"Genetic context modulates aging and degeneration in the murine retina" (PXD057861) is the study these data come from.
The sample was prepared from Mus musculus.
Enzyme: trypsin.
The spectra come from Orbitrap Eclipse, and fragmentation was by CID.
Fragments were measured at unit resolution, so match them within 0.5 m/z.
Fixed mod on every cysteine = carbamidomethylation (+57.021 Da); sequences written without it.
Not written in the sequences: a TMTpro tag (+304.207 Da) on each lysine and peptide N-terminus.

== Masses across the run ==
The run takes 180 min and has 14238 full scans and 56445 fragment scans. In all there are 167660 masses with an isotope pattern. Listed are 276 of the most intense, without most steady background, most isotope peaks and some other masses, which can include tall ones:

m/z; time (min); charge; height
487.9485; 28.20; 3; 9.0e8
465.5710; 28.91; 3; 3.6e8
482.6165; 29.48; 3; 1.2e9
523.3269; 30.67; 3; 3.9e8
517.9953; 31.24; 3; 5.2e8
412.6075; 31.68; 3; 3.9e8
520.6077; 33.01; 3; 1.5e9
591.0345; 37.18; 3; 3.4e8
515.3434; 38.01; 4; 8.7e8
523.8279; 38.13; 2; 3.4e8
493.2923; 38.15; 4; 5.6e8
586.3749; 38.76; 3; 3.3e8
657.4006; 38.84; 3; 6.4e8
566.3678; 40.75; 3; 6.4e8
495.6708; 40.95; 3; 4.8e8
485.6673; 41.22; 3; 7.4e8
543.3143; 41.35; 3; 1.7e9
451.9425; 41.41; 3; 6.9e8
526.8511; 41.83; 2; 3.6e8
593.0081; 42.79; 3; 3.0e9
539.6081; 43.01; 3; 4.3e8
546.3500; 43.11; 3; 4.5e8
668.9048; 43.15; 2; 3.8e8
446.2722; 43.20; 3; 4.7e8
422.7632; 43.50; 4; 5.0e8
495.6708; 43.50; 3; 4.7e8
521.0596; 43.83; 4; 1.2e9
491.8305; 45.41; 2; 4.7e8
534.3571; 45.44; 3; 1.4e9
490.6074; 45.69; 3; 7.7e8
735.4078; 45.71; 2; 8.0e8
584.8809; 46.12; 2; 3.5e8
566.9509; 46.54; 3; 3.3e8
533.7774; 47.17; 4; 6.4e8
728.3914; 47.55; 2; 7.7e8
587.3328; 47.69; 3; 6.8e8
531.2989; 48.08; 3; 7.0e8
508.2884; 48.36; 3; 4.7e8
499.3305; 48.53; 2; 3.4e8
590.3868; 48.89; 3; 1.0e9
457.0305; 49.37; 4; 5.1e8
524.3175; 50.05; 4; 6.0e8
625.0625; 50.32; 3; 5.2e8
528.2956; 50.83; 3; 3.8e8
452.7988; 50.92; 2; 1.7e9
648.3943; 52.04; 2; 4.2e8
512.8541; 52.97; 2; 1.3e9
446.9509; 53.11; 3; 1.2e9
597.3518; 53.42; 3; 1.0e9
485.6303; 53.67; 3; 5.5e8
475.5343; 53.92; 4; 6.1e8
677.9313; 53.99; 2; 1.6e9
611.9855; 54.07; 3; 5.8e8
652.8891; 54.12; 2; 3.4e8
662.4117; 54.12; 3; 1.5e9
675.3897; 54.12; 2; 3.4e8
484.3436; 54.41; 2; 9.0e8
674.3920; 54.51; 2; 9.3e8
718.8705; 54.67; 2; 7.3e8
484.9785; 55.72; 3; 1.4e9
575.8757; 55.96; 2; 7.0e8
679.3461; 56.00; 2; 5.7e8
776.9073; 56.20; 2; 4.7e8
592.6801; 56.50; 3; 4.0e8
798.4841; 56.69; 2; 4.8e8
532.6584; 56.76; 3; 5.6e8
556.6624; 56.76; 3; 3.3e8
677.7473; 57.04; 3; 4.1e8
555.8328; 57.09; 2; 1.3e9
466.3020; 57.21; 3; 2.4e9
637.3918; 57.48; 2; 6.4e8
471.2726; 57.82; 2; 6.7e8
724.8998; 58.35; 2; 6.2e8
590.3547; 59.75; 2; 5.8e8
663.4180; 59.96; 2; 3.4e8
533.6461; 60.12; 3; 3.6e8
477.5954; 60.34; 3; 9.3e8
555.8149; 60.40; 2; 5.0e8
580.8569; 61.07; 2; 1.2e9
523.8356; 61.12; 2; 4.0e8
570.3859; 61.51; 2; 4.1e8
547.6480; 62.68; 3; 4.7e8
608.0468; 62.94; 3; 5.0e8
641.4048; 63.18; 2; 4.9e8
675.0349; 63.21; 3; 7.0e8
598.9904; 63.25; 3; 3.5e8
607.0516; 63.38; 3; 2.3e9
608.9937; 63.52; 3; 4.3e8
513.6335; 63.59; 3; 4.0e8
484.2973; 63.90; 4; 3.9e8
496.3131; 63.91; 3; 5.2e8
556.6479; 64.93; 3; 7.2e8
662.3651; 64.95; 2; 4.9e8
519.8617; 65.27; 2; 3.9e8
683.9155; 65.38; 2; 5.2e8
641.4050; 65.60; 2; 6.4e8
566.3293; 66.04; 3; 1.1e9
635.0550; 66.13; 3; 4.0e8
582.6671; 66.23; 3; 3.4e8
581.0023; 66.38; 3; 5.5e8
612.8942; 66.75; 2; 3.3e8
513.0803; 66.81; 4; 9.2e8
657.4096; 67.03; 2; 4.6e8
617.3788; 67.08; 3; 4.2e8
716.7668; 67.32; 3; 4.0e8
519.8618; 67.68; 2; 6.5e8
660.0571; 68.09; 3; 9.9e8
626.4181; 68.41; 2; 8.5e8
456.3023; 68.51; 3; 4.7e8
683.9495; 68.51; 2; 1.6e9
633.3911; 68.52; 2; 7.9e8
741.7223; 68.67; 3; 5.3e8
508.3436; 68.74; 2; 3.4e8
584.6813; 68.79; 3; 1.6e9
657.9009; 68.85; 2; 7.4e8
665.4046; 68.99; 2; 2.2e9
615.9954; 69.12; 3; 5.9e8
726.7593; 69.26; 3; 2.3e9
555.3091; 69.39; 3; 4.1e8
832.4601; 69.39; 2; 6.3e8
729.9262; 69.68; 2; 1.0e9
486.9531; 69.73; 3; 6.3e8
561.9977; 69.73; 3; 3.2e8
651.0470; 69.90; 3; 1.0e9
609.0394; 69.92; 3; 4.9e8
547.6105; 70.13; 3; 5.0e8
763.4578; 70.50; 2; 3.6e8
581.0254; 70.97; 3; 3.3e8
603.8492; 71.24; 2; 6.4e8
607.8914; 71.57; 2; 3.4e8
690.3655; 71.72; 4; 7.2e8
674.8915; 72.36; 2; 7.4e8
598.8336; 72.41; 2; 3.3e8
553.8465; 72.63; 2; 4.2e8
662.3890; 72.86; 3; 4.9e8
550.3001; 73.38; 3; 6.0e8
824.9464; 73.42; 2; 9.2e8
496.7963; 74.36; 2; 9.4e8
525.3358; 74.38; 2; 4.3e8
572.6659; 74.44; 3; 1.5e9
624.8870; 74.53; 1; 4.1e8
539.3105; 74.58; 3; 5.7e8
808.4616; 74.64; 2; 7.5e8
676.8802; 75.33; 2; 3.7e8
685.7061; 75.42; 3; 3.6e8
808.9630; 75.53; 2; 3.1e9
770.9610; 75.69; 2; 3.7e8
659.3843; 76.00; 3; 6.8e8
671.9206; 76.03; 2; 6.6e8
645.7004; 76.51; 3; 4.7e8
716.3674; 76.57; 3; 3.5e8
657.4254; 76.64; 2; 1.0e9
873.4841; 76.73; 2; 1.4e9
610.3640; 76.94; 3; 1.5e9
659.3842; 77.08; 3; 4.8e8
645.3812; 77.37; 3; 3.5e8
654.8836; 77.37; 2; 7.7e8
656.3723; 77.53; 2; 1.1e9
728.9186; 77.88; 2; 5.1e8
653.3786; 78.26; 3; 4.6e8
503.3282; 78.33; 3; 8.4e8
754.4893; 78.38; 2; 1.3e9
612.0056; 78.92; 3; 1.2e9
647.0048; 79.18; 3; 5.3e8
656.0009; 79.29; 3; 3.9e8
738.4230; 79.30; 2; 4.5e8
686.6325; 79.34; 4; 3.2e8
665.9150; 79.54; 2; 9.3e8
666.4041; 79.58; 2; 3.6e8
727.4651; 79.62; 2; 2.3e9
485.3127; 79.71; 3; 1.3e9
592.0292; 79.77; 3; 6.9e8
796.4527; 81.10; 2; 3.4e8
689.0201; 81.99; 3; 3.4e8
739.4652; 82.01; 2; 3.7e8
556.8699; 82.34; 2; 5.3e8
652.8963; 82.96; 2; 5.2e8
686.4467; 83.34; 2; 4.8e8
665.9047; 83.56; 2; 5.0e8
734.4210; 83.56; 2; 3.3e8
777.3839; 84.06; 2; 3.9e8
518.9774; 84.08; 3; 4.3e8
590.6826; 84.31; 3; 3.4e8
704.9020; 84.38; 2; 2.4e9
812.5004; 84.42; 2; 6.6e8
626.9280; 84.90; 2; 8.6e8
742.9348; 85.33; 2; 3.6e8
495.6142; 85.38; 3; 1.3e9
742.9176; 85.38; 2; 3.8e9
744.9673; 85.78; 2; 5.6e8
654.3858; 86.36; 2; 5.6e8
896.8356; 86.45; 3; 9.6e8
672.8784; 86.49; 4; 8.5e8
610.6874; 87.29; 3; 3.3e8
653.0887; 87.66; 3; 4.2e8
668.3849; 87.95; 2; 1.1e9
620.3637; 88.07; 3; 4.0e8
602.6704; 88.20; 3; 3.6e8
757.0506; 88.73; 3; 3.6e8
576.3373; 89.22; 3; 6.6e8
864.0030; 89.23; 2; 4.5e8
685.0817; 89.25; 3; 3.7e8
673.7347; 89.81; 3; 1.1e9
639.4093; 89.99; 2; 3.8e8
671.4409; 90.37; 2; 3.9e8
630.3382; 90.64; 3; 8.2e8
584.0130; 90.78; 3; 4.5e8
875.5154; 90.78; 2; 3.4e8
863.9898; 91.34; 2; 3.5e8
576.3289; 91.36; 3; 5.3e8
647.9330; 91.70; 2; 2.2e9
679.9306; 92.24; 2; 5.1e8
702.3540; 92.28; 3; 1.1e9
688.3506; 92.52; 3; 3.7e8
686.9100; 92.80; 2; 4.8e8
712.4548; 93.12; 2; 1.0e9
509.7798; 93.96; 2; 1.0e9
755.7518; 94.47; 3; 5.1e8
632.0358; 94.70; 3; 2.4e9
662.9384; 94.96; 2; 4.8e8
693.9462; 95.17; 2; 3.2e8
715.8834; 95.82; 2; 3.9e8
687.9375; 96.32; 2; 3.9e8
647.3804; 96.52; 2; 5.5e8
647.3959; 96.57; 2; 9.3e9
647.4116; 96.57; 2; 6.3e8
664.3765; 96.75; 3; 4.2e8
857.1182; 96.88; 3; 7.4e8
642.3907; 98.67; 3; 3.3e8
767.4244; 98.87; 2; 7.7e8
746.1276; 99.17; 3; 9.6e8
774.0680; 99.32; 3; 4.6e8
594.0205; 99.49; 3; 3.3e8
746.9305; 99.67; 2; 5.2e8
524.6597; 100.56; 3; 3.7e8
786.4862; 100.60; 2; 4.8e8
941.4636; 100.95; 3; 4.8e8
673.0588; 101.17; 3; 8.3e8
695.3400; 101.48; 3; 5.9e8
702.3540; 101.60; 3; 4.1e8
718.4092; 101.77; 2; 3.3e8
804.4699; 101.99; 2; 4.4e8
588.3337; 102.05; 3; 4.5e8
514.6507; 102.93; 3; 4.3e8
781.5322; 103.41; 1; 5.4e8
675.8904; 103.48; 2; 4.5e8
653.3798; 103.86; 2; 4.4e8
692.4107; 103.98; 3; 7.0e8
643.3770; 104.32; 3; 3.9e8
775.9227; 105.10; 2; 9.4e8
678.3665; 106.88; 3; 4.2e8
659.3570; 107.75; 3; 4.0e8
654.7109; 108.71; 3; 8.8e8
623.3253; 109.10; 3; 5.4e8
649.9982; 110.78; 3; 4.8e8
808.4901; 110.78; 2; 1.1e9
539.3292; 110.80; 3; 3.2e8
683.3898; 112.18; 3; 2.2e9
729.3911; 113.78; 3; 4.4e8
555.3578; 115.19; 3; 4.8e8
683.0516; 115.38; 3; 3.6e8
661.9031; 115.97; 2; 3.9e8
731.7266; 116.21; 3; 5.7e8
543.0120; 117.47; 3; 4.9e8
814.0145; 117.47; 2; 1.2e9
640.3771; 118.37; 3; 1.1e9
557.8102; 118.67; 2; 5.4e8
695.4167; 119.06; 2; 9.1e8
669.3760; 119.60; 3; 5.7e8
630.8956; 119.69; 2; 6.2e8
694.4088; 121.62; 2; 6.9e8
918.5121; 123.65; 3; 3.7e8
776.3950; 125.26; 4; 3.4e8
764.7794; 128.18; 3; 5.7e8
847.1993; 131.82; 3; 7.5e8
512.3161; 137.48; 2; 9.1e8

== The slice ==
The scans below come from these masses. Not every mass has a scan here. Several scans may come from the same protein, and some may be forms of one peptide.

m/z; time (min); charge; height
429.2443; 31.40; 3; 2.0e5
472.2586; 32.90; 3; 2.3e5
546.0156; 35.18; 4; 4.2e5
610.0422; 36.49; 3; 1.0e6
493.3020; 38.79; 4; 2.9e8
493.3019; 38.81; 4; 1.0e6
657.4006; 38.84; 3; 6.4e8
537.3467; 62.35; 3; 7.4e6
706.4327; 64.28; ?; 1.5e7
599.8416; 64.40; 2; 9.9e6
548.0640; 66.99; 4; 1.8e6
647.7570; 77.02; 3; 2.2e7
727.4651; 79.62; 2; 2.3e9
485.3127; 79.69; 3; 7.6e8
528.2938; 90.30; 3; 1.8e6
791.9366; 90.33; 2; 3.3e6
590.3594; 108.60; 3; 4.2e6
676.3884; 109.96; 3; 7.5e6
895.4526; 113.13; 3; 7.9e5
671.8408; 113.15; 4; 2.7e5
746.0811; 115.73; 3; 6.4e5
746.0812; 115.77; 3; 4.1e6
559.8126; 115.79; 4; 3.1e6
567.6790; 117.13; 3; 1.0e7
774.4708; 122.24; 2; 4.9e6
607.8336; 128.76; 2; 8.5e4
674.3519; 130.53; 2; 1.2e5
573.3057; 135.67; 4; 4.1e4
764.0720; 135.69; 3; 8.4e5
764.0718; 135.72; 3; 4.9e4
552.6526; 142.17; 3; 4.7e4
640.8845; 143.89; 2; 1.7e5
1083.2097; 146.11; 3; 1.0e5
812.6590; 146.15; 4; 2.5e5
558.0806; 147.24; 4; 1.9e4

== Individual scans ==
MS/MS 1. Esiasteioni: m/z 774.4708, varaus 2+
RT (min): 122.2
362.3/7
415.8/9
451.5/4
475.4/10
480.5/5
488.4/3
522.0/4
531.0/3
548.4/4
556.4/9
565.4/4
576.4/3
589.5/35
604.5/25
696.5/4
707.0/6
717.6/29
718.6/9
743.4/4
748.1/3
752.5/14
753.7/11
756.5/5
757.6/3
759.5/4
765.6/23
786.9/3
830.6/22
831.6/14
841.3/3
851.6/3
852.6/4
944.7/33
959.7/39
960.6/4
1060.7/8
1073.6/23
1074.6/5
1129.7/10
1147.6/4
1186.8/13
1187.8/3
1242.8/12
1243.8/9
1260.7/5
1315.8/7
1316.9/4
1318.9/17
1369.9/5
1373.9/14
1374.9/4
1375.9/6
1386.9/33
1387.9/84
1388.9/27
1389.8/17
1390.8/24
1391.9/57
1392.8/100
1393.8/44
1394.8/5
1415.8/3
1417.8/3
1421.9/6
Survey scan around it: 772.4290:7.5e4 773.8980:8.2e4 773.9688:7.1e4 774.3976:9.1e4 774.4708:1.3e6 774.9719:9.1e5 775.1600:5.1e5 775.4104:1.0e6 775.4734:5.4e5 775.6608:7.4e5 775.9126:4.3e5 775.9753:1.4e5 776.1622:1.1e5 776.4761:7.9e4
Peak identities: 488.4 = y4 | 589.5 = y5 +T | 944.7 = y8 +LLE | 1073.6 = y9 +E | 1186.8 = y10 +L | 362.3 = b1 +G | 475.4 = b2 +L | 604.5 = b3 +E | 717.6 = b4 +L | 830.6 = b5 +L | 959.7 = b6 +E | 1060.7 = b7 +T | 1147.6 = b8 +S | 1260.7 = b9 +L | 1373.9 = b10 +L | 1129.7 = b8-H2O | 1242.8 = b9-H2O | 576.4 = a3 | 765.6 = precursor-H2O 2+ | 960.6 = b6 iso1 | 1074.6 = y9 iso1 | 1187.8 = y10 iso1 | 1243.8 = b9-H2O iso1 | 1374.9 = b10 iso1
Peptide: GLELLETSLLR
Est. probability: 99%
Also possible: nothing close

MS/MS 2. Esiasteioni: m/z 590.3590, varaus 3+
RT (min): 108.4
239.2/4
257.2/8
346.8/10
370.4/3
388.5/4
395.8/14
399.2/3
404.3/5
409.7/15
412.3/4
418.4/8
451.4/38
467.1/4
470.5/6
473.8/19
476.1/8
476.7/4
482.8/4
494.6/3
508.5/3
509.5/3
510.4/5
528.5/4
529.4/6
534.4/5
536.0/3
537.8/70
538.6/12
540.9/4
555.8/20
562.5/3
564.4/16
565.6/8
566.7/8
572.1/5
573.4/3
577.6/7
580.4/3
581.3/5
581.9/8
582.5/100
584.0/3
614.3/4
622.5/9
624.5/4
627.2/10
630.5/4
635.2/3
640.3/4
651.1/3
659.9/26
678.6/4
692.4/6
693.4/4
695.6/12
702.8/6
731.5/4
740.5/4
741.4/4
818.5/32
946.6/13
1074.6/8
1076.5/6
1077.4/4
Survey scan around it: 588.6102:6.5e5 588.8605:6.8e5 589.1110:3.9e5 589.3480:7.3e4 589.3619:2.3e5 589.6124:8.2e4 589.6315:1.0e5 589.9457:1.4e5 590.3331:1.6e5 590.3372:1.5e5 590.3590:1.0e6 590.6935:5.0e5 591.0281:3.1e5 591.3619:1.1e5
Peak identities: 451.4 = y1 +K | 582.5 = y2 +M | 695.6 = y3 +I | 476.1 = y5 2+ +QQ | 418.4 = b1 +I | 622.5 = b3 +FG | 818.5 = b5 +PV | 409.7 = b5 2+ | 946.6 = b6 +Q | 473.8 = b6 2+ | 1074.6 = b7 +Q | 537.8 = b7 2+ | 659.9 = b9 2+ +IM | 564.4 = y2-H2O
Peptide: IFGPVQQIMK
Est. probability: 99%
Also possible: nothing close

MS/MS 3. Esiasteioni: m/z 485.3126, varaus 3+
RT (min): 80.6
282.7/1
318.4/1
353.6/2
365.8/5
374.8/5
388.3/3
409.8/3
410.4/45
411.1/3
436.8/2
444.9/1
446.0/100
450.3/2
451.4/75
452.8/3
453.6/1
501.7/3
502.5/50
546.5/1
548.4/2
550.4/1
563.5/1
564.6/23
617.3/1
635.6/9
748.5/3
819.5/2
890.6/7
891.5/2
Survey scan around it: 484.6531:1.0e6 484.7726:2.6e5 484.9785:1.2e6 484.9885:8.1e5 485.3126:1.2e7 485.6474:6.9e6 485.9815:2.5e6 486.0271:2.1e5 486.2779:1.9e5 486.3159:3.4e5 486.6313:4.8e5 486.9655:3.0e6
Peak identities: 451.4 = y1 +K | 564.6 = y2 +L | 635.6 = y3 +A | 748.5 = b5 | 374.8 = b5 2+ | 890.6 = b7 +AA | 446.0 = b7 2+ | 502.5 = b8 2+ +L | 365.8 = b5-H2O 2+ | 410.4 = y5 2+ or b6 2+ | 891.5 = b7 iso1
Peptide: SGVSLAALK
Est. probability: 99%
Also possible: nothing close

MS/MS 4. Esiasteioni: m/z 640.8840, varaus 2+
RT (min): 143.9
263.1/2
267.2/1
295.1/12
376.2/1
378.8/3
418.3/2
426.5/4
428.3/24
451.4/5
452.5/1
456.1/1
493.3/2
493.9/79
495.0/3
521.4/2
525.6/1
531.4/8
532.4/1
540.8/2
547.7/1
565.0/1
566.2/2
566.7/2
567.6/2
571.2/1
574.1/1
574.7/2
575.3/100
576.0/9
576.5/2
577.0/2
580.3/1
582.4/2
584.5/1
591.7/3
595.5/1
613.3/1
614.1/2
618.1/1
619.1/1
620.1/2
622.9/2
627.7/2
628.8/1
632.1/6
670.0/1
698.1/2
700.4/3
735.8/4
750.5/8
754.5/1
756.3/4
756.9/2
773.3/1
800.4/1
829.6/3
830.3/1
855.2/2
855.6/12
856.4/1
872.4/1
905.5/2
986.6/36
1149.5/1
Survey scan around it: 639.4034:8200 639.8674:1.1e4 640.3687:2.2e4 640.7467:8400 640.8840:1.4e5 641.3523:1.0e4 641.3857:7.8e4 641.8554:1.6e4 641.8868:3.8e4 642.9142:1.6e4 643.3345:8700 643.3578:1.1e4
Peak identities: 295.1 = y2 +YL | 750.5 = y6 | 418.3 = b1 +L | 531.4 = b2 +L | 855.6 = b5 +PQV | 986.6 = b6 +M | 632.1 = precursor-H2O 2+ | 532.4 = b2 iso1 | 856.4 = b5 iso1
Peptide: LLPQVMYL
Est. probability: 99%
Also possible: nothing close

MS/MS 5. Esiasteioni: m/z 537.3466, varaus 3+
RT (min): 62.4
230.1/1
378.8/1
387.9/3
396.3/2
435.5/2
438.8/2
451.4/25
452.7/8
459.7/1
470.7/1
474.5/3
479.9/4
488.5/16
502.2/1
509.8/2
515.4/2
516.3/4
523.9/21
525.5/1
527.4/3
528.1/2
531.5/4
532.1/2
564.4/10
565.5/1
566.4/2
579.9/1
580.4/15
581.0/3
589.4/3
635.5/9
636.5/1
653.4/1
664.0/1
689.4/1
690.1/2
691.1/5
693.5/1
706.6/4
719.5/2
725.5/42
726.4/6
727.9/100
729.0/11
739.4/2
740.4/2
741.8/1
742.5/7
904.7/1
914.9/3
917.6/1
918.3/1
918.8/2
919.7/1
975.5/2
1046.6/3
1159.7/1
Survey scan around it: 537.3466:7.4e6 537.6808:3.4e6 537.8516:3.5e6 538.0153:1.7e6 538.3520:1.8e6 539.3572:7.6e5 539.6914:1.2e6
Compared with scan 3, the neutral mass is about 156.10 Da heavier. Shared peaks include that scan's y1, y2 and y3. Moved by the same mass, divided by the ion's charge: that scan's b5 2+ to 452.7 (b6 2+ here), b7 to 1046.6 (b8 here), b7 2+ to 523.9 (b8 2+ here), b8 2+ to 580.4 (b9 2+ here).
Peak identities: 451.4 = y1 +K | 564.4 = y2 +L | 635.5 = y3 +A | 706.6 = y4 +A | 396.3 = b5 2+ | 452.7 = b6 2+ +L | 488.5 = b7 2+ +A | 1046.6 = b8 +A | 523.9 = b8 2+ | 1159.7 = b9 +L | 580.4 = b9 2+ | 565.5 = y2 iso1 | 636.5 = y3 iso1
Peptide: RSGVSLAALK
Est. probability: 99%
Also possible: nothing close

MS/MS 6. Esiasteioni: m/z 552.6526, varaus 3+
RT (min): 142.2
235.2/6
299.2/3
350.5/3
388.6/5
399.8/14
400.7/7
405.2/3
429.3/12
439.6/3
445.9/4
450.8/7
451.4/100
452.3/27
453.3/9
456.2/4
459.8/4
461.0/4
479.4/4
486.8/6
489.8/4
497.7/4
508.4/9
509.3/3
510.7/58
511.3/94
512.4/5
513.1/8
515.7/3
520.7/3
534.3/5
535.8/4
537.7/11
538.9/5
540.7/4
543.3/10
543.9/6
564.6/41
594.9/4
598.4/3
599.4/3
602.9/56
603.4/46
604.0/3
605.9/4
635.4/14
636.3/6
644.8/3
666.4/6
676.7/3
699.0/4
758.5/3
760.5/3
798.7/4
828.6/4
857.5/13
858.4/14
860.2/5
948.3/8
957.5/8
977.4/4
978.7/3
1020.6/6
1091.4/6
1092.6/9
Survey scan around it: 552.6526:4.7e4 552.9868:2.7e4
Peak identities: 451.4 = y1 +K | 564.6 = y2 +L | 758.5 = y4 +GH | 1020.6 = y6 +DM[+15.9949] | 510.7 = y6 2+ | 602.9 = y8 2+ +IA | 1092.6 = b7
Peptide: FIADM[+15.9949]GHLK
Est. probability: 85%
Also possible: something else (15%)

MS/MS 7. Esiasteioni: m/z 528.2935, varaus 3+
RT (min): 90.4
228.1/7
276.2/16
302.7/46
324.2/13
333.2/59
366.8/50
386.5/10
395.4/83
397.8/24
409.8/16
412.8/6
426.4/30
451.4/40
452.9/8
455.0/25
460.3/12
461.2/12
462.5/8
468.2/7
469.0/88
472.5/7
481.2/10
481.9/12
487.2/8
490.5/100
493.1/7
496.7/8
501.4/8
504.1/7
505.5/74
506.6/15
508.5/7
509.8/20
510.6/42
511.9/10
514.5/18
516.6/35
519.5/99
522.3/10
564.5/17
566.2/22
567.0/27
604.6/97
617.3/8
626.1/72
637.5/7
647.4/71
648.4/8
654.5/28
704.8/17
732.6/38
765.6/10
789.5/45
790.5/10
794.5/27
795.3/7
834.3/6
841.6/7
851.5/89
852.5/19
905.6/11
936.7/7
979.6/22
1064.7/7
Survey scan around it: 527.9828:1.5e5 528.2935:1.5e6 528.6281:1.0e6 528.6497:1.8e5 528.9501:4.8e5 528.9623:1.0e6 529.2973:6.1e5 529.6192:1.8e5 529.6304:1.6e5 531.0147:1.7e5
Peak identities: 276.2 = y2 +TR | 333.2 = y3 +G | 519.5 = y4 +W | 647.4 = y5 +Q | 324.2 = y5 2+ | 794.5 = y6 +F | 397.8 = y6 2+ | 851.5 = y7 +G | 426.4 = y7 2+ | 979.6 = y8 +Q | 490.5 = y8 2+ | 505.5 = b2 +SI | 604.6 = b3 +V | 732.6 = b4 +Q | 789.5 = b5 +G | 395.4 = b5 2+ | 936.7 = b6 +F | 469.0 = b6 2+ | 1064.7 = b7 +Q | 626.1 = b8 2+ +W | 654.5 = b9 2+ +G | 704.8 = b10 2+ +T | 501.4 = y4-H2O | 386.5 = b5-H2O 2+ | 506.6 = b2 iso1 | 648.4 = y5 iso1 | 790.5 = b5 iso1 | 795.3 = y6 iso1 | 852.5 = y7 iso1
Peptide: SIVQGFQWGTR
Est. probability: 99%
Also possible: nothing close

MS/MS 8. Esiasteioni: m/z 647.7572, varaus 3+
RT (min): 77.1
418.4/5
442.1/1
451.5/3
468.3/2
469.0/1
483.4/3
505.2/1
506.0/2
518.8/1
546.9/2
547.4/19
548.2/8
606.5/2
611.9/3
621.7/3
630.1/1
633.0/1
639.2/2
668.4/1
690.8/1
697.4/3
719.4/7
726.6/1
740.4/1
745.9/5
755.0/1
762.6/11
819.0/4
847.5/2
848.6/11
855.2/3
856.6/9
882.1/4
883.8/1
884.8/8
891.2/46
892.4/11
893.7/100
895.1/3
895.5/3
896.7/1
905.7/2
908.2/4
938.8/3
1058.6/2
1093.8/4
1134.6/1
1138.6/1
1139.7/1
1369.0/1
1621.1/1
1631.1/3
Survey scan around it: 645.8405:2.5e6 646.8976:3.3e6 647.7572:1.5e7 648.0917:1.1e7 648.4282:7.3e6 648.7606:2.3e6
Peak identities: 451.5 = y1 +K | 1093.8 = y4 +PLK | 547.4 = y4 2+ | 611.9 = y5 2+ +E | 762.6 = y8 2+ +STI | 418.4 = b1 +L | 606.5 = b3 +ST | 719.4 = b4 +I | 848.6 = b5 +E | 745.9 = b8 2+ +PLK
Peptide: LSTIEPLKK
Est. probability: 99%
Also possible: nothing close

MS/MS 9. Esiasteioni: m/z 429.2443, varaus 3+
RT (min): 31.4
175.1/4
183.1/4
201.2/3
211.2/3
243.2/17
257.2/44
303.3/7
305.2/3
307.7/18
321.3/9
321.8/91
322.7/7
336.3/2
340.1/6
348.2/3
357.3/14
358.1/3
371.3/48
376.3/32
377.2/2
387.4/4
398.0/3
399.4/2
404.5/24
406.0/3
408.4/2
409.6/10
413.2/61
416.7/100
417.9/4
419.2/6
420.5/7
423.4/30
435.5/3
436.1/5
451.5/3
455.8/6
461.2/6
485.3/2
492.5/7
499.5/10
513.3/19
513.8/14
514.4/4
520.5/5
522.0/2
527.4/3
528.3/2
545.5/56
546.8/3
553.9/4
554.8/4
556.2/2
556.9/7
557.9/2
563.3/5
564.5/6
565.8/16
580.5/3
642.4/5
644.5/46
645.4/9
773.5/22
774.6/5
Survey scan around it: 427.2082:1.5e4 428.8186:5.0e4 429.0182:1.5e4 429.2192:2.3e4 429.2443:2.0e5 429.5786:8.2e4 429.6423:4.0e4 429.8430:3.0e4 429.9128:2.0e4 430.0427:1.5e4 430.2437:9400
Peak identities: 175.1 = y1 +R | 303.3 = y2 +Q | 416.7 = y3 +L | 545.5 = y4 +E | 644.5 = y5 +V | 773.5 = y6 +E | 387.4 = y6 2+ | 455.8 = y7 2+ +H | 376.3 = b1 +A | 513.3 = b2 +H | 257.2 = b2 2+ | 642.4 = b3 +E | 321.8 = b3 2+ | 371.3 = b4 2+ +V | 423.4 = precursor-H2O 3+ | 377.2 = b1 iso1 | 645.4 = y5 iso1 | 774.6 = y6 iso1
Peptide: AHEVELQR
Est. probability: 99%
Also possible: nothing close

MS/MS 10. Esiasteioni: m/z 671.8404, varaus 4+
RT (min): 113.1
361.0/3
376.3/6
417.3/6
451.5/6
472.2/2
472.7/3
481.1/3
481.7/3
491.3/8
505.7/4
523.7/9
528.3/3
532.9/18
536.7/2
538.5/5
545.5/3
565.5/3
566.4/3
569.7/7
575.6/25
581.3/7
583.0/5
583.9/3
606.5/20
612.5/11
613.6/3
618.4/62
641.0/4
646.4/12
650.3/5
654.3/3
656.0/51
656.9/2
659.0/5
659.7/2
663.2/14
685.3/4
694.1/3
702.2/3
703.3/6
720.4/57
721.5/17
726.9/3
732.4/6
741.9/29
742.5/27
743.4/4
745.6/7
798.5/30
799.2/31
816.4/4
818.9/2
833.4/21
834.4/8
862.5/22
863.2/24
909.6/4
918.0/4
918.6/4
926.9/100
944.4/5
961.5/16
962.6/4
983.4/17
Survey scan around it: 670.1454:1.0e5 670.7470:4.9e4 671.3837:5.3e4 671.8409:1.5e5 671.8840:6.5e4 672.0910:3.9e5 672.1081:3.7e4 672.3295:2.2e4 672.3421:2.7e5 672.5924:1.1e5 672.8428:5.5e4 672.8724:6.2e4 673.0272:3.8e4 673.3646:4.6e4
Peak identities: 376.3 = y4 | 491.3 = y5 +D | 606.5 = y6 +D | 720.4 = y7 +N | 833.4 = y8 +I | 961.5 = y9 +Q | 545.5 = y10 2+ +Q | 565.5 = b2 +IF | 741.9 = b10 2+ | 798.5 = b11 2+ +I | 862.5 = b12 2+ +Q | 926.9 = b13 2+ +Q | 983.4 = b14 2+ +I | 703.3 = y7-NH3 | 816.4 = y8-NH3 | 721.5 = y7 iso1 | 834.4 = y8 iso1 | 962.6 = y9 iso1
Peptide: IFFSDIHFGNIQQINDDGSGR
Est. probability: 99%
Also possible: nothing close

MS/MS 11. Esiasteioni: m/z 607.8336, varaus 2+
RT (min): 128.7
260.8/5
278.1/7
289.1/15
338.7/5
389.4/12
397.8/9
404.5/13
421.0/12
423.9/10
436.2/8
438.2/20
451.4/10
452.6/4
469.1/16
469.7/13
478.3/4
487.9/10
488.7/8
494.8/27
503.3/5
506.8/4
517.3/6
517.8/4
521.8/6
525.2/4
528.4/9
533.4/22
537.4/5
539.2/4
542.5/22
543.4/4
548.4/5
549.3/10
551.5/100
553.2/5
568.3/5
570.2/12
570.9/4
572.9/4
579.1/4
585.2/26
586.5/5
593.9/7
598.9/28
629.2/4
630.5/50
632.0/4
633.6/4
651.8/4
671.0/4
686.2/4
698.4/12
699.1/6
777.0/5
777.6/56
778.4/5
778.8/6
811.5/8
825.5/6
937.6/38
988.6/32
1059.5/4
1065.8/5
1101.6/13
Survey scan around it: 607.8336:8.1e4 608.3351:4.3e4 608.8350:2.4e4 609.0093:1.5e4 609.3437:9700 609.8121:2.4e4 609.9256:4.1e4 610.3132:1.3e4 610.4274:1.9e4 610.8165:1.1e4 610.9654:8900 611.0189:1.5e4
Peak identities: 278.1 = y2 +QM | 438.2 = y3 +C | 585.2 = y4 +F | 698.4 = y5 +L | 811.5 = y6 +L | 404.5 = b1 +V | 517.3 = b2 +L | 630.5 = b3 +L | 777.6 = b4 +F | 937.6 = b5 +C | 568.3 = y4-NH3 | 598.9 = precursor-H2O 2+
Peptide: VLLFCQM
Est. probability: 99%
Also possible: nothing close

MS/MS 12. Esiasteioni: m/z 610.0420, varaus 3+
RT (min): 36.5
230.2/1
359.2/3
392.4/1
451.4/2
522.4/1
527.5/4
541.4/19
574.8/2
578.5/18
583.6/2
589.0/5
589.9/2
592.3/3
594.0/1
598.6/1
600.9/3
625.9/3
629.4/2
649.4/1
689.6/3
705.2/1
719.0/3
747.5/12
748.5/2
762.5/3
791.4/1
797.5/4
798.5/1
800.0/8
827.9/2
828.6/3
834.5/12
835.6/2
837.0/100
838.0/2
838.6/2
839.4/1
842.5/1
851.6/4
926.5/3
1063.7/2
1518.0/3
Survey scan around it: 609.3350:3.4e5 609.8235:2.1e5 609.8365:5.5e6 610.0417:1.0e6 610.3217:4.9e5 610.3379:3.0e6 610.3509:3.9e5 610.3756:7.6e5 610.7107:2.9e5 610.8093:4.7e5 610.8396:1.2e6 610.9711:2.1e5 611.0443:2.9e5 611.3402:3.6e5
Peak identities: 451.4 = y1 +K | 522.4 = y2 +A | 747.5 = y4 +PQ | 625.9 = y6 2+ +AK | 719.0 = y8 2+ +GE | 392.4 = b1 +S | 578.5 = b3 +GE | 649.4 = b4 +A | 541.4 = b5 2+ +K | 689.6 = b8 2+ +PQA | 1063.7 = b5-H2O | 748.5 = y4 iso1
Peptide: SGEAKPQAK
Est. probability: 99%
Also possible: nothing close

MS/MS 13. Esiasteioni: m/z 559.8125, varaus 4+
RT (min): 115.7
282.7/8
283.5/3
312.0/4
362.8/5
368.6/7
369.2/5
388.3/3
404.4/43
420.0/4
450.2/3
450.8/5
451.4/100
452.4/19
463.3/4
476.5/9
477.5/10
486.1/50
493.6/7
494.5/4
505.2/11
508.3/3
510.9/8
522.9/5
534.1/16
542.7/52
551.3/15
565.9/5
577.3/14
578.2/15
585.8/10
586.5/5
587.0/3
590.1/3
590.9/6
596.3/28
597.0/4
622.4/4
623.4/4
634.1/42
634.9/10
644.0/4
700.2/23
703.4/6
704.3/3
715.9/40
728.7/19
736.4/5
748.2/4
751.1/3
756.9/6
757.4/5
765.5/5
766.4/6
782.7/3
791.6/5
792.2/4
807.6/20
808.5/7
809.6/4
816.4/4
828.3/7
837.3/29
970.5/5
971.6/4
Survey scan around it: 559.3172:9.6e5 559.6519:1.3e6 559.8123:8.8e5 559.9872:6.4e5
Peak identities: 451.4 = y1 +K | 282.7 = y2 2+ +I | 476.5 = y6 2+ | 534.1 = y7 2+ +D | 634.1 = y9 2+ +LS | 715.9 = y10 2+ +Y | 751.1 = y11 2+ +A | 404.4 = b1 +V | 551.3 = b2 +F | 622.4 = b3 +A | 807.6 = b5 +NA | 970.5 = b6 +Y | 486.1 = b6 2+ | 542.7 = b7 2+ +L | 585.8 = b8 2+ +S | 700.2 = b10 2+ +DL | 728.7 = b11 2+ +G | 837.3 = b13 2+ +GC | 577.3 = y8 2+ or b8-H2O 2+ | 452.4 = y1 iso1 | 808.5 = b5 iso1 | 971.6 = b6 iso1
Peptide: VFANAYLSDLGGCIK
Est. probability: 99%
Also possible: nothing close

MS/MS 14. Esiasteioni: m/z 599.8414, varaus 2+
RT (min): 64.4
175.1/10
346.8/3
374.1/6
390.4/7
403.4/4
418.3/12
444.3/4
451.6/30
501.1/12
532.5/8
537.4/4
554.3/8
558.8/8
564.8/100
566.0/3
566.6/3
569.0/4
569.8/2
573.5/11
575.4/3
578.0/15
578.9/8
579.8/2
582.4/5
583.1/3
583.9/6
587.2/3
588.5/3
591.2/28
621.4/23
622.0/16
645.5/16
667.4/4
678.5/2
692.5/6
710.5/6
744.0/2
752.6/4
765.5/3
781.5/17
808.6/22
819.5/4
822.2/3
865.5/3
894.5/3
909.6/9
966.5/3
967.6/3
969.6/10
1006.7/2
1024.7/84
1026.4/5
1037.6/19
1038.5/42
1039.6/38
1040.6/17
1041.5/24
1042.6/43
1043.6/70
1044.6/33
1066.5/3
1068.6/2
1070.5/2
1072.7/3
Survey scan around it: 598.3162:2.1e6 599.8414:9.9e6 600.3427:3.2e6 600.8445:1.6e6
Peak identities: 175.1 = y1 +R | 554.3 = y4 +YTD | 667.4 = y5 +L | 781.5 = y6 +N | 418.3 = b1 +I | 532.5 = b2 +N | 645.5 = b3 +L | 808.6 = b4 +Y | 909.6 = b5 +T | 1024.7 = b6 +D | 537.4 = y4-NH3 | 1006.7 = b6-H2O | 390.4 = a1 | 591.2 = precursor-H2O 2+
Peptide: INLYTDR
Est. probability: 99%
Also possible: nothing close

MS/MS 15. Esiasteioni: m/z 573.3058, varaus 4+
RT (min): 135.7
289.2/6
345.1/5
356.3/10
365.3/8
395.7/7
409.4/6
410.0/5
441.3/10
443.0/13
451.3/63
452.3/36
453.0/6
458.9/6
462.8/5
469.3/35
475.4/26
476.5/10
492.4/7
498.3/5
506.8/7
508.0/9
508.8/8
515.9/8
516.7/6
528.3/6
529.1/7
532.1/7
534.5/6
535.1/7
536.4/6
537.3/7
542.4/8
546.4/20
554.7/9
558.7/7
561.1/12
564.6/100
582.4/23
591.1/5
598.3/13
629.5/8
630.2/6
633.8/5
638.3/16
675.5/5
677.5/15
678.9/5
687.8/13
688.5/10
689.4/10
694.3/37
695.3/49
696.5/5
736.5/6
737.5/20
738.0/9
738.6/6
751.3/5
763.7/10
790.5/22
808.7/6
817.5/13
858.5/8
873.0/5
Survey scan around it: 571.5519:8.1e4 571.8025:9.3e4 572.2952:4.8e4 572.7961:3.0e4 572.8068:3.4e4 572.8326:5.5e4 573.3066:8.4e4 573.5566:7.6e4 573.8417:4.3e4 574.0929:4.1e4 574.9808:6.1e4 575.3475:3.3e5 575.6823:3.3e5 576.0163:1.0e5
Peak identities: 289.2 = y2 +NR | 689.4 = y5 +ITW | 817.5 = y6 +Q | 694.3 = y11 2+ | 873.0 = y14 2+ +EDI | 546.4 = b3 +GLA | 675.5 = b4 +E | 790.5 = b5 +D | 638.3 = b9 2+ | 687.8 = b10 2+ +V | 737.5 = b11 2+ +V | 629.5 = b9-H2O 2+ | 475.4 = b2 or y3
Peptide: GLAEDIENEVVQITWNR
Est. probability: 99%
Also possible: nothing close

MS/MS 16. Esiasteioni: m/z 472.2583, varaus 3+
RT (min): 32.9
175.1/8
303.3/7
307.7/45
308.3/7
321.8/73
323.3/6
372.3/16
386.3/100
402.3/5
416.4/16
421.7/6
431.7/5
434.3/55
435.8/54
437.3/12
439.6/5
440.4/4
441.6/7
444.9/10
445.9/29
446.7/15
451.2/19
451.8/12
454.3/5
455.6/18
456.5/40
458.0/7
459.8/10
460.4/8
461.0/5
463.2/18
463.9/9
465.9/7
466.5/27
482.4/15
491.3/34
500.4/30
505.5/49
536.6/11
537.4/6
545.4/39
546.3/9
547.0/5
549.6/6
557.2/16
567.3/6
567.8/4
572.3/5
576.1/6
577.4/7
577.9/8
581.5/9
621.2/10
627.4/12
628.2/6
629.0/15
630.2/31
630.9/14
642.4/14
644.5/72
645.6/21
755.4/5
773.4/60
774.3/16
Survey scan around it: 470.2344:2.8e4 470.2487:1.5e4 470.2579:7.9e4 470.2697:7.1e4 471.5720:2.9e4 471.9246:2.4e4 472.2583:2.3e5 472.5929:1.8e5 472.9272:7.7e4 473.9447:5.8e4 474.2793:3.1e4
Relative to scan 9, the neutral mass is about 129.04 Da heavier. Recurring here: scan 9's y2, y3, y4, y5 and y6. Shifted by that mass, divided by the ion's charge: scan 9's b1 to 505.5 (b2 here), b2 to 642.4 (b3 here), b2 2+ to 321.8 (b3 2+ here), b3 2+ to 386.3 (b4 2+ here), b4 2+ to 435.8 (b5 2+ here).
Peak identities: 303.3 = y2 +QR | 416.4 = y3 +L | 545.4 = y4 +E | 644.5 = y5 +V | 773.4 = y6 +E | 491.3 = y8 2+ +AH | 434.3 = b1 +E | 505.5 = b2 +A | 642.4 = b3 +H | 321.8 = b3 2+ | 386.3 = b4 2+ +E | 435.8 = b5 2+ +V | 500.4 = b6 2+ +E | 557.2 = b7 2+ +L | 621.2 = b8 2+ +Q | 482.4 = y8-H2O 2+ | 466.5 = precursor-H2O 3+ | 546.3 = y4 iso1 | 645.6 = y5 iso1 | 774.3 = y6 iso1
Peptide: EAHEVELQR
Est. probability: 99%
Also possible: nothing close

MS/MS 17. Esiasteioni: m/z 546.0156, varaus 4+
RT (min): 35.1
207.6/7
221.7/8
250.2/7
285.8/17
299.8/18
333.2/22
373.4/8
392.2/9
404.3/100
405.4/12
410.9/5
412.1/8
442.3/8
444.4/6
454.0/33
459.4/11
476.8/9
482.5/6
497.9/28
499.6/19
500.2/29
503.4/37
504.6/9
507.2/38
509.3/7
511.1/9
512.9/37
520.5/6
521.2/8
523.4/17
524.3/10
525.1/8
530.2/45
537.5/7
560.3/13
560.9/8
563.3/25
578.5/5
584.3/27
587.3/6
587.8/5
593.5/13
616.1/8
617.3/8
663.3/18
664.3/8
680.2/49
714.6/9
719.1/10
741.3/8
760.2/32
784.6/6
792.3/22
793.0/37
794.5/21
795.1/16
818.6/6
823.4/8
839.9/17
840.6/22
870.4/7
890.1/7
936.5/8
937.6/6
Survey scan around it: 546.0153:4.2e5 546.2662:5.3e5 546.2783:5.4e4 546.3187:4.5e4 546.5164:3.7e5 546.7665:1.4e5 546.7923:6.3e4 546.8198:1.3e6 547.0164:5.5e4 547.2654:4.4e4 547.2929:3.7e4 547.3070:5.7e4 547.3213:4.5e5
Peak identities: 333.2 = y3 +ASR | 404.3 = y4 +A | 503.4 = y5 +V | 663.3 = y6 +C | 823.4 = y7 +C | 719.1 = y12 2+ | 870.4 = y15 2+ +GVF | 442.3 = b1 +H | 221.7 = b1 2+ | 299.8 = b3 2+ +GV | 373.4 = b4 2+ +F | 523.4 = b6 2+ +YH | 616.1 = b8 2+ +QG | 680.2 = b9 2+ +Q | 454.0 = b9 3+ | 760.2 = b10 2+ +C | 507.2 = b10 3+ | 839.9 = b11 2+ +C | 617.3 = b13 3+ +VA | 405.4 = y4 iso1 | 504.6 = y5 iso1 | 664.3 = y6 iso1
Peptide: HGVFYHQGQCCVAASR
Est. probability: 99%
Also possible: nothing close

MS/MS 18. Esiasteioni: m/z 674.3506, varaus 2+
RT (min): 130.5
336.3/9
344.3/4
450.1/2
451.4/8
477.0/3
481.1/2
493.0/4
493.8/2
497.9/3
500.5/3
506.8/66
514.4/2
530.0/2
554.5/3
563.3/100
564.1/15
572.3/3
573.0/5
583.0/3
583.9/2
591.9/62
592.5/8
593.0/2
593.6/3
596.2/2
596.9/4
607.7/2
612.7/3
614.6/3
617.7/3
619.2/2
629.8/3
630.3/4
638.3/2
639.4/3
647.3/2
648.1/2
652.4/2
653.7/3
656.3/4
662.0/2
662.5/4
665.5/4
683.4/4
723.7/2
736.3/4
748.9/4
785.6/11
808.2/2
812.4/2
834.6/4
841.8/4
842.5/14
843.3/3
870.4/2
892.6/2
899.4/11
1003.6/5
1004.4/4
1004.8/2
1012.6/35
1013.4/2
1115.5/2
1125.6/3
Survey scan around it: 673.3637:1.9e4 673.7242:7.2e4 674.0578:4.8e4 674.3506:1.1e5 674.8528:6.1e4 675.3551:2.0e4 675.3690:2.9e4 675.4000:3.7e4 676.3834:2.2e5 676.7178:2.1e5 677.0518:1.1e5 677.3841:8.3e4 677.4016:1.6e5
Peak identities: 336.3 = y3 +IGF | 683.4 = b3 +CFA | 899.4 = b5 +SE | 1012.6 = b6 +I | 1125.6 = b7 +I | 647.3 = y6-H2O
Peptide: CFASEIIGF
Est. probability: 75%
Also possible: something else (25%)

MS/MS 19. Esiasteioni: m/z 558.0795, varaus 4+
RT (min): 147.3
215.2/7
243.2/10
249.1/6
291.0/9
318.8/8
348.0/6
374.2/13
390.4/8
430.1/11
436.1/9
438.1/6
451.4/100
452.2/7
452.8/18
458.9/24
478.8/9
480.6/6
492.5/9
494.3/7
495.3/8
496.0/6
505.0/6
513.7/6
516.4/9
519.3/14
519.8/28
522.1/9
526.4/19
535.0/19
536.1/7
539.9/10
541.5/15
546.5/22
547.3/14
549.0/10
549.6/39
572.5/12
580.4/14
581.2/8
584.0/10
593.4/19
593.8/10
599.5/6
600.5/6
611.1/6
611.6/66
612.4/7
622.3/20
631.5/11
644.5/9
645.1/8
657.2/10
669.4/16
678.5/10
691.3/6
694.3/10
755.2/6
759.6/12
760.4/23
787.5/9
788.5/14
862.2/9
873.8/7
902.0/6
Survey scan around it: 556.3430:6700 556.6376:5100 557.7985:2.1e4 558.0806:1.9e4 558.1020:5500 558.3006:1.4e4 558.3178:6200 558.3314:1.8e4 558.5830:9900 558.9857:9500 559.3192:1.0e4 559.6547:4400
Peak identities: 451.4 = y1 +K | 580.4 = y2 +E | 572.5 = y7 2+ | 622.3 = y8 2+ +V | 788.5 = b4 | 600.5 = b8 2+ | 535.0 = b7-H2O 2+ | 390.4 = a1 | 519.3 = a2 | 452.2 = y1 iso1
Peptide: LEQLQAVLSSYLEK
Est. probability: 99%
Also possible: nothing close

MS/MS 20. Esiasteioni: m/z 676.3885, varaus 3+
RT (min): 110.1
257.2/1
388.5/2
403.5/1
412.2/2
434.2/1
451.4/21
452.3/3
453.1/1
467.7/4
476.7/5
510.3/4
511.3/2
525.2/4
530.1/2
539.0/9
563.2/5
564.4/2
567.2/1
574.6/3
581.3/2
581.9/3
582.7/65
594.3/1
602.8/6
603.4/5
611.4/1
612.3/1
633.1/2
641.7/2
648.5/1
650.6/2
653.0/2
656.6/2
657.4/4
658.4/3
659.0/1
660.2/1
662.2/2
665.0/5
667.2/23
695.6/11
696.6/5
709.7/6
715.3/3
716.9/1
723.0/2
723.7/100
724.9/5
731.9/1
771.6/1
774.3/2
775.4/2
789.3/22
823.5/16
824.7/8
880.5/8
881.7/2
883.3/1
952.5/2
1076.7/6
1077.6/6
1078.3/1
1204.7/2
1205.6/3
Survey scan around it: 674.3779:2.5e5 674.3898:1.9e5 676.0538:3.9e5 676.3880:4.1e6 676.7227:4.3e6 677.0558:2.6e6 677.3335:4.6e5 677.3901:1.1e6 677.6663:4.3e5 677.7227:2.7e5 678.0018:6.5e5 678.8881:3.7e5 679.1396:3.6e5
Relative to scan 2, the neutral mass is about 258.09 Da heavier. The peaks in common include that scan's y1, y2 and y3. Shifted by that mass, divided by the ion's charge: scan 2's b3 to 880.5 (b5 here), b5 to 1076.7 (b7 here), b5 2+ to 539.0 (b7 2+ here), b7 2+ to 667.2 (b9 2+ here).
Peak identities: 451.4 = y1 +K | 582.7 = y2 +M | 695.6 = y3 +I | 574.6 = y7 2+ | 563.2 = b2 +EE | 880.5 = b5 +IFG | 1076.7 = b7 +PV | 539.0 = b7 2+ | 667.2 = b9 2+ +QQ | 723.7 = b10 2+ +I | 789.3 = b11 2+ or y11-NH3 2+ | 823.5 = y4 or b4 | 452.3 = y1 iso1 | 564.4 = b2 iso1 | 696.6 = y3 iso1 | 881.7 = b5 iso1
Peptide: EEIFGPVQQIMK
Est. probability: 99%
Also possible: nothing close

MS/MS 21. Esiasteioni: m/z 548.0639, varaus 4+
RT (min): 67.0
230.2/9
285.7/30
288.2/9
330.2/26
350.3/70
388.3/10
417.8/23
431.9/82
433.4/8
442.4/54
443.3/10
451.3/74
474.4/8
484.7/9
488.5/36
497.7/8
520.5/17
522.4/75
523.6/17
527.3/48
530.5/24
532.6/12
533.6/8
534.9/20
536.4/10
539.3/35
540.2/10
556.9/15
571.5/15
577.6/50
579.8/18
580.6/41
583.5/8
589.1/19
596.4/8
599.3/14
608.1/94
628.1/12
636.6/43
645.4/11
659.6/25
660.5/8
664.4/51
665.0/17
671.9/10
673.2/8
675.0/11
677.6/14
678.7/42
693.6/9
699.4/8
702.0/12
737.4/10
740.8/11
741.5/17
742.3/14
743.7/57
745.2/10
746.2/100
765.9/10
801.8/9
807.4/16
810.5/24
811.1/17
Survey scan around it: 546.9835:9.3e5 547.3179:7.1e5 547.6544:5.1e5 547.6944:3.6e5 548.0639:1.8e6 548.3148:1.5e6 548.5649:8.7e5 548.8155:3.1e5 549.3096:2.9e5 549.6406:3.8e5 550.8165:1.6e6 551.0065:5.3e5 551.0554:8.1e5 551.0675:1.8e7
Peak identities: 451.3 = y1 +K | 522.4 = y2 +A | 659.6 = y3 +H | 608.1 = y8 2+ | 664.4 = y9 2+ +L | 746.2 = y10 2+ +Y | 497.7 = y10 3+ | 810.5 = y11 2+ +E | 583.5 = y12 3+ +Q | 442.4 = b1 +H | 285.7 = b2 2+ +Q | 699.4 = b3 +E | 350.3 = b3 2+ | 431.9 = b4 2+ +Y | 488.5 = b5 2+ +L | 589.1 = b7 2+ +NS | 645.4 = b8 2+ +I | 702.0 = b9 2+ +L | 765.9 = b10 2+ +Q | 433.4 = y1-H2O | 443.3 = b1 iso1 | 660.5 = y3 iso1
Peptide: HQEYLNSILQHAK
Est. probability: 99%
Also possible: nothing close

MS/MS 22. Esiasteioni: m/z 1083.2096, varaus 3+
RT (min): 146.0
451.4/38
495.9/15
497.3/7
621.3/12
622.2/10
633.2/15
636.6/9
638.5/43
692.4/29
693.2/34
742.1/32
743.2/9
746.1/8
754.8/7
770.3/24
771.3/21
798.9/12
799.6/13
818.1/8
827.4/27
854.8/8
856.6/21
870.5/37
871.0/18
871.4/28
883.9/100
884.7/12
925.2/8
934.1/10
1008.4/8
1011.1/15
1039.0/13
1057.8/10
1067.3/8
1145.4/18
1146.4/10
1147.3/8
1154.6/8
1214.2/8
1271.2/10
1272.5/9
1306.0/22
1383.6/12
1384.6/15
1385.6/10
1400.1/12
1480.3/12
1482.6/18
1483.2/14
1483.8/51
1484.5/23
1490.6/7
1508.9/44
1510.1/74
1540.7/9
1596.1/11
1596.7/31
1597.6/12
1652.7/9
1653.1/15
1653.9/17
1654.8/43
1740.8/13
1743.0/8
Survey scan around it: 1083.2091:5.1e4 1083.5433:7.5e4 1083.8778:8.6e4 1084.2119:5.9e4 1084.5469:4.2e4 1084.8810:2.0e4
Peak identities: 451.4 = y1 +K | 1508.9 = y11 | 754.8 = y11 2+ | 1596.1 = y12 +S | 883.9 = y14 2+ +GL | 1306.0 = y21 2+ | 638.5 = b3 +MAM | 742.1 = b10 2+ | 1653.1 = b12 +GL | 827.4 = b12 2+ | 870.5 = b13 2+ +S | 746.1 = y11-H2O 2+ | 818.1 = b12-H2O 2+ | 1011.1 = b16-H2O 2+ | 1653.9 = b12 iso1
Peptide: MAMPSWFDIVGLSPDSQEDESGIK
Est. probability: 90%
Also possible: nothing close

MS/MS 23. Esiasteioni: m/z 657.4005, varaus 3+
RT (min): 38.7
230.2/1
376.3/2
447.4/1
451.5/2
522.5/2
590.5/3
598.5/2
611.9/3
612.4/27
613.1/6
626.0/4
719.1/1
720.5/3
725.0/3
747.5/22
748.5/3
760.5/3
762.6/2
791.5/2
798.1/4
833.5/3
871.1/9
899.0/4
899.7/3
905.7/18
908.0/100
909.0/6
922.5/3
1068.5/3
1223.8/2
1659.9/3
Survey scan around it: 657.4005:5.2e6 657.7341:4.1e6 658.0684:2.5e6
Against scan 12, this peptide measures about 142.08 Da heavier. The peaks in common include that scan's y1, y2, y4 and y6 2+. Shifted by that mass, divided by the ion's charge: that scan's b3 to 720.5 (b5 here), b4 to 791.5 (b6 here), b5 2+ to 612.4 (b7 2+ here), b8 2+ to 760.5 (b10 2+ here).
Peak identities: 451.5 = y1 +K | 522.5 = y2 +A | 747.5 = y4 +PQ | 590.5 = y5 2+ +K | 626.0 = y6 2+ +A | 798.1 = y10 2+ | 376.3 = b1 +A | 447.4 = b2 +A | 720.5 = b5 +SGE | 791.5 = b6 +A | 1223.8 = b7 +K | 612.4 = b7 2+ | 725.0 = b9 2+ +PQ | 760.5 = b10 2+ +A | 748.5 = y4 iso1
Peptide: AASGEAKPQAK
Est. probability: 99%
Also possible: nothing close

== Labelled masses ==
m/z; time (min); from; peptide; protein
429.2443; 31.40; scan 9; AHEVELQR; Nop53
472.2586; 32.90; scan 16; EAHEVELQR; Nop53
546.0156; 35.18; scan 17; HGVFYHQGQCCVAASR; Aldh1a1
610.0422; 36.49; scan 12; SGEAKPQAK; H1-2
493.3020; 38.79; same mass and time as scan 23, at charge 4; AASGEAKPQAK; H1-2
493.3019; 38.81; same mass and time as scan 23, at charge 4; AASGEAKPQAK; H1-2
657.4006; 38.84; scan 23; AASGEAKPQAK; H1-2
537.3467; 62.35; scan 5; RSGVSLAALK; H1-2 (or a close relative)
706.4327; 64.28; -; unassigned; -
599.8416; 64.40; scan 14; INLYTDR; Fus
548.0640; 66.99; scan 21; HQEYLNSILQHAK; Smarca2 (or a close relative)
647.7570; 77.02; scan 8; LSTIEPLKK; Anp32a
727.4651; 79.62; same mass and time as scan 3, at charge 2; SGVSLAALK; H1-2 (or a close relative)
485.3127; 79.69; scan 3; SGVSLAALK; H1-2 (or a close relative)
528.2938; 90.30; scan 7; SIVQGFQWGTR; Eftud2
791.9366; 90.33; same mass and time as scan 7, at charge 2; SIVQGFQWGTR; Eftud2
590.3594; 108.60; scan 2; IFGPVQQIMK; Aldh1a1 (or a close relative)
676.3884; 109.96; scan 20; EEIFGPVQQIMK; Aldh1a1 (or a close relative)
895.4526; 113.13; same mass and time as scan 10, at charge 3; IFFSDIHFGNIQQINDDGSGR; Lrp1
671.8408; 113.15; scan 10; IFFSDIHFGNIQQINDDGSGR; Lrp1
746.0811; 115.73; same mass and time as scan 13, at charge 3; VFANAYLSDLGGCIK; Aldh1a1
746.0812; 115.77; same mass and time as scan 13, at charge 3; VFANAYLSDLGGCIK; Aldh1a1
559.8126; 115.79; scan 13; VFANAYLSDLGGCIK; Aldh1a1
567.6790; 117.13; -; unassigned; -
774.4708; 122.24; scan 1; GLELLETSLLR; Glmn
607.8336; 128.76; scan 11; VLLFCQM; Smarca2 (or a close relative)
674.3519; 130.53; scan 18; CFASEIIGF (uncertain); Glmn, if the peptide is right
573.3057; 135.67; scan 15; GLAEDIENEVVQITWNR; Eftud2
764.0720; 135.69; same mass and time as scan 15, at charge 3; GLAEDIENEVVQITWNR; Eftud2
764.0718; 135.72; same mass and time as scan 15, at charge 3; GLAEDIENEVVQITWNR; Eftud2
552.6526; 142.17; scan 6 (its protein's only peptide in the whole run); FIADM[+15.9949]GHLK; Galnt5 (rests on one peptide)
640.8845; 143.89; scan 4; LLPQVMYL; Anp32a
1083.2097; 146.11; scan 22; MAMPSWFDIVGLSPDSQEDESGIK; Lypla1
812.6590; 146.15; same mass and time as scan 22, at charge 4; MAMPSWFDIVGLSPDSQEDESGIK; Lypla1
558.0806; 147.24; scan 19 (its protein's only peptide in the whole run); LEQLQAVLSSYLEK; Wdr18 (rests on one peptide)

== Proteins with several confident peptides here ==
- Scans 2, 13, 17 and 20: 4 peptides of Aldehyde dehydrogenase 1A1 (Aldh1a1, P24549). These scans cover residues 114-128, 293-308 and 399-410 of its 501 residues. 2 of the peptides could also come from a close relative.
- Scans 3, 5, 12 and 23: 4 peptides of Histone H1.2 (H1-2, P15864). These scans cover residues 54-63 and 111-121 of its 212 residues. 2 of the peptides could also come from a close relative.
- Scans 4 and 8: 2 peptides of Acidic leucine-rich nuclear phosphoprotein 32 family member A (Anp32a, O35381). These scans cover residues 103-111 and 138-145 of its 247 residues.
- Scans 7 and 15: 2 peptides of 116 kDa U5 small nuclear ribonucleoprotein component (Eftud2, O08810). These scans cover residues 694-710 and 764-774 of its 971 residues.
- Scans 9 and 16: 2 peptides of Ribosome biogenesis protein NOP53 (Nop53, Q8BK35). These scans cover residues 260-268 of its 484 residues.
- Scans 11 and 21: 2 peptides of SWI/SNF-related matrix-associated actin-dependent regulator of chromatin subfamily A member 2 (Smarca2, Q6DIC0). These scans cover residues 453-465 and 1074-1080 of its 1577 residues. Each could also come from a close relative.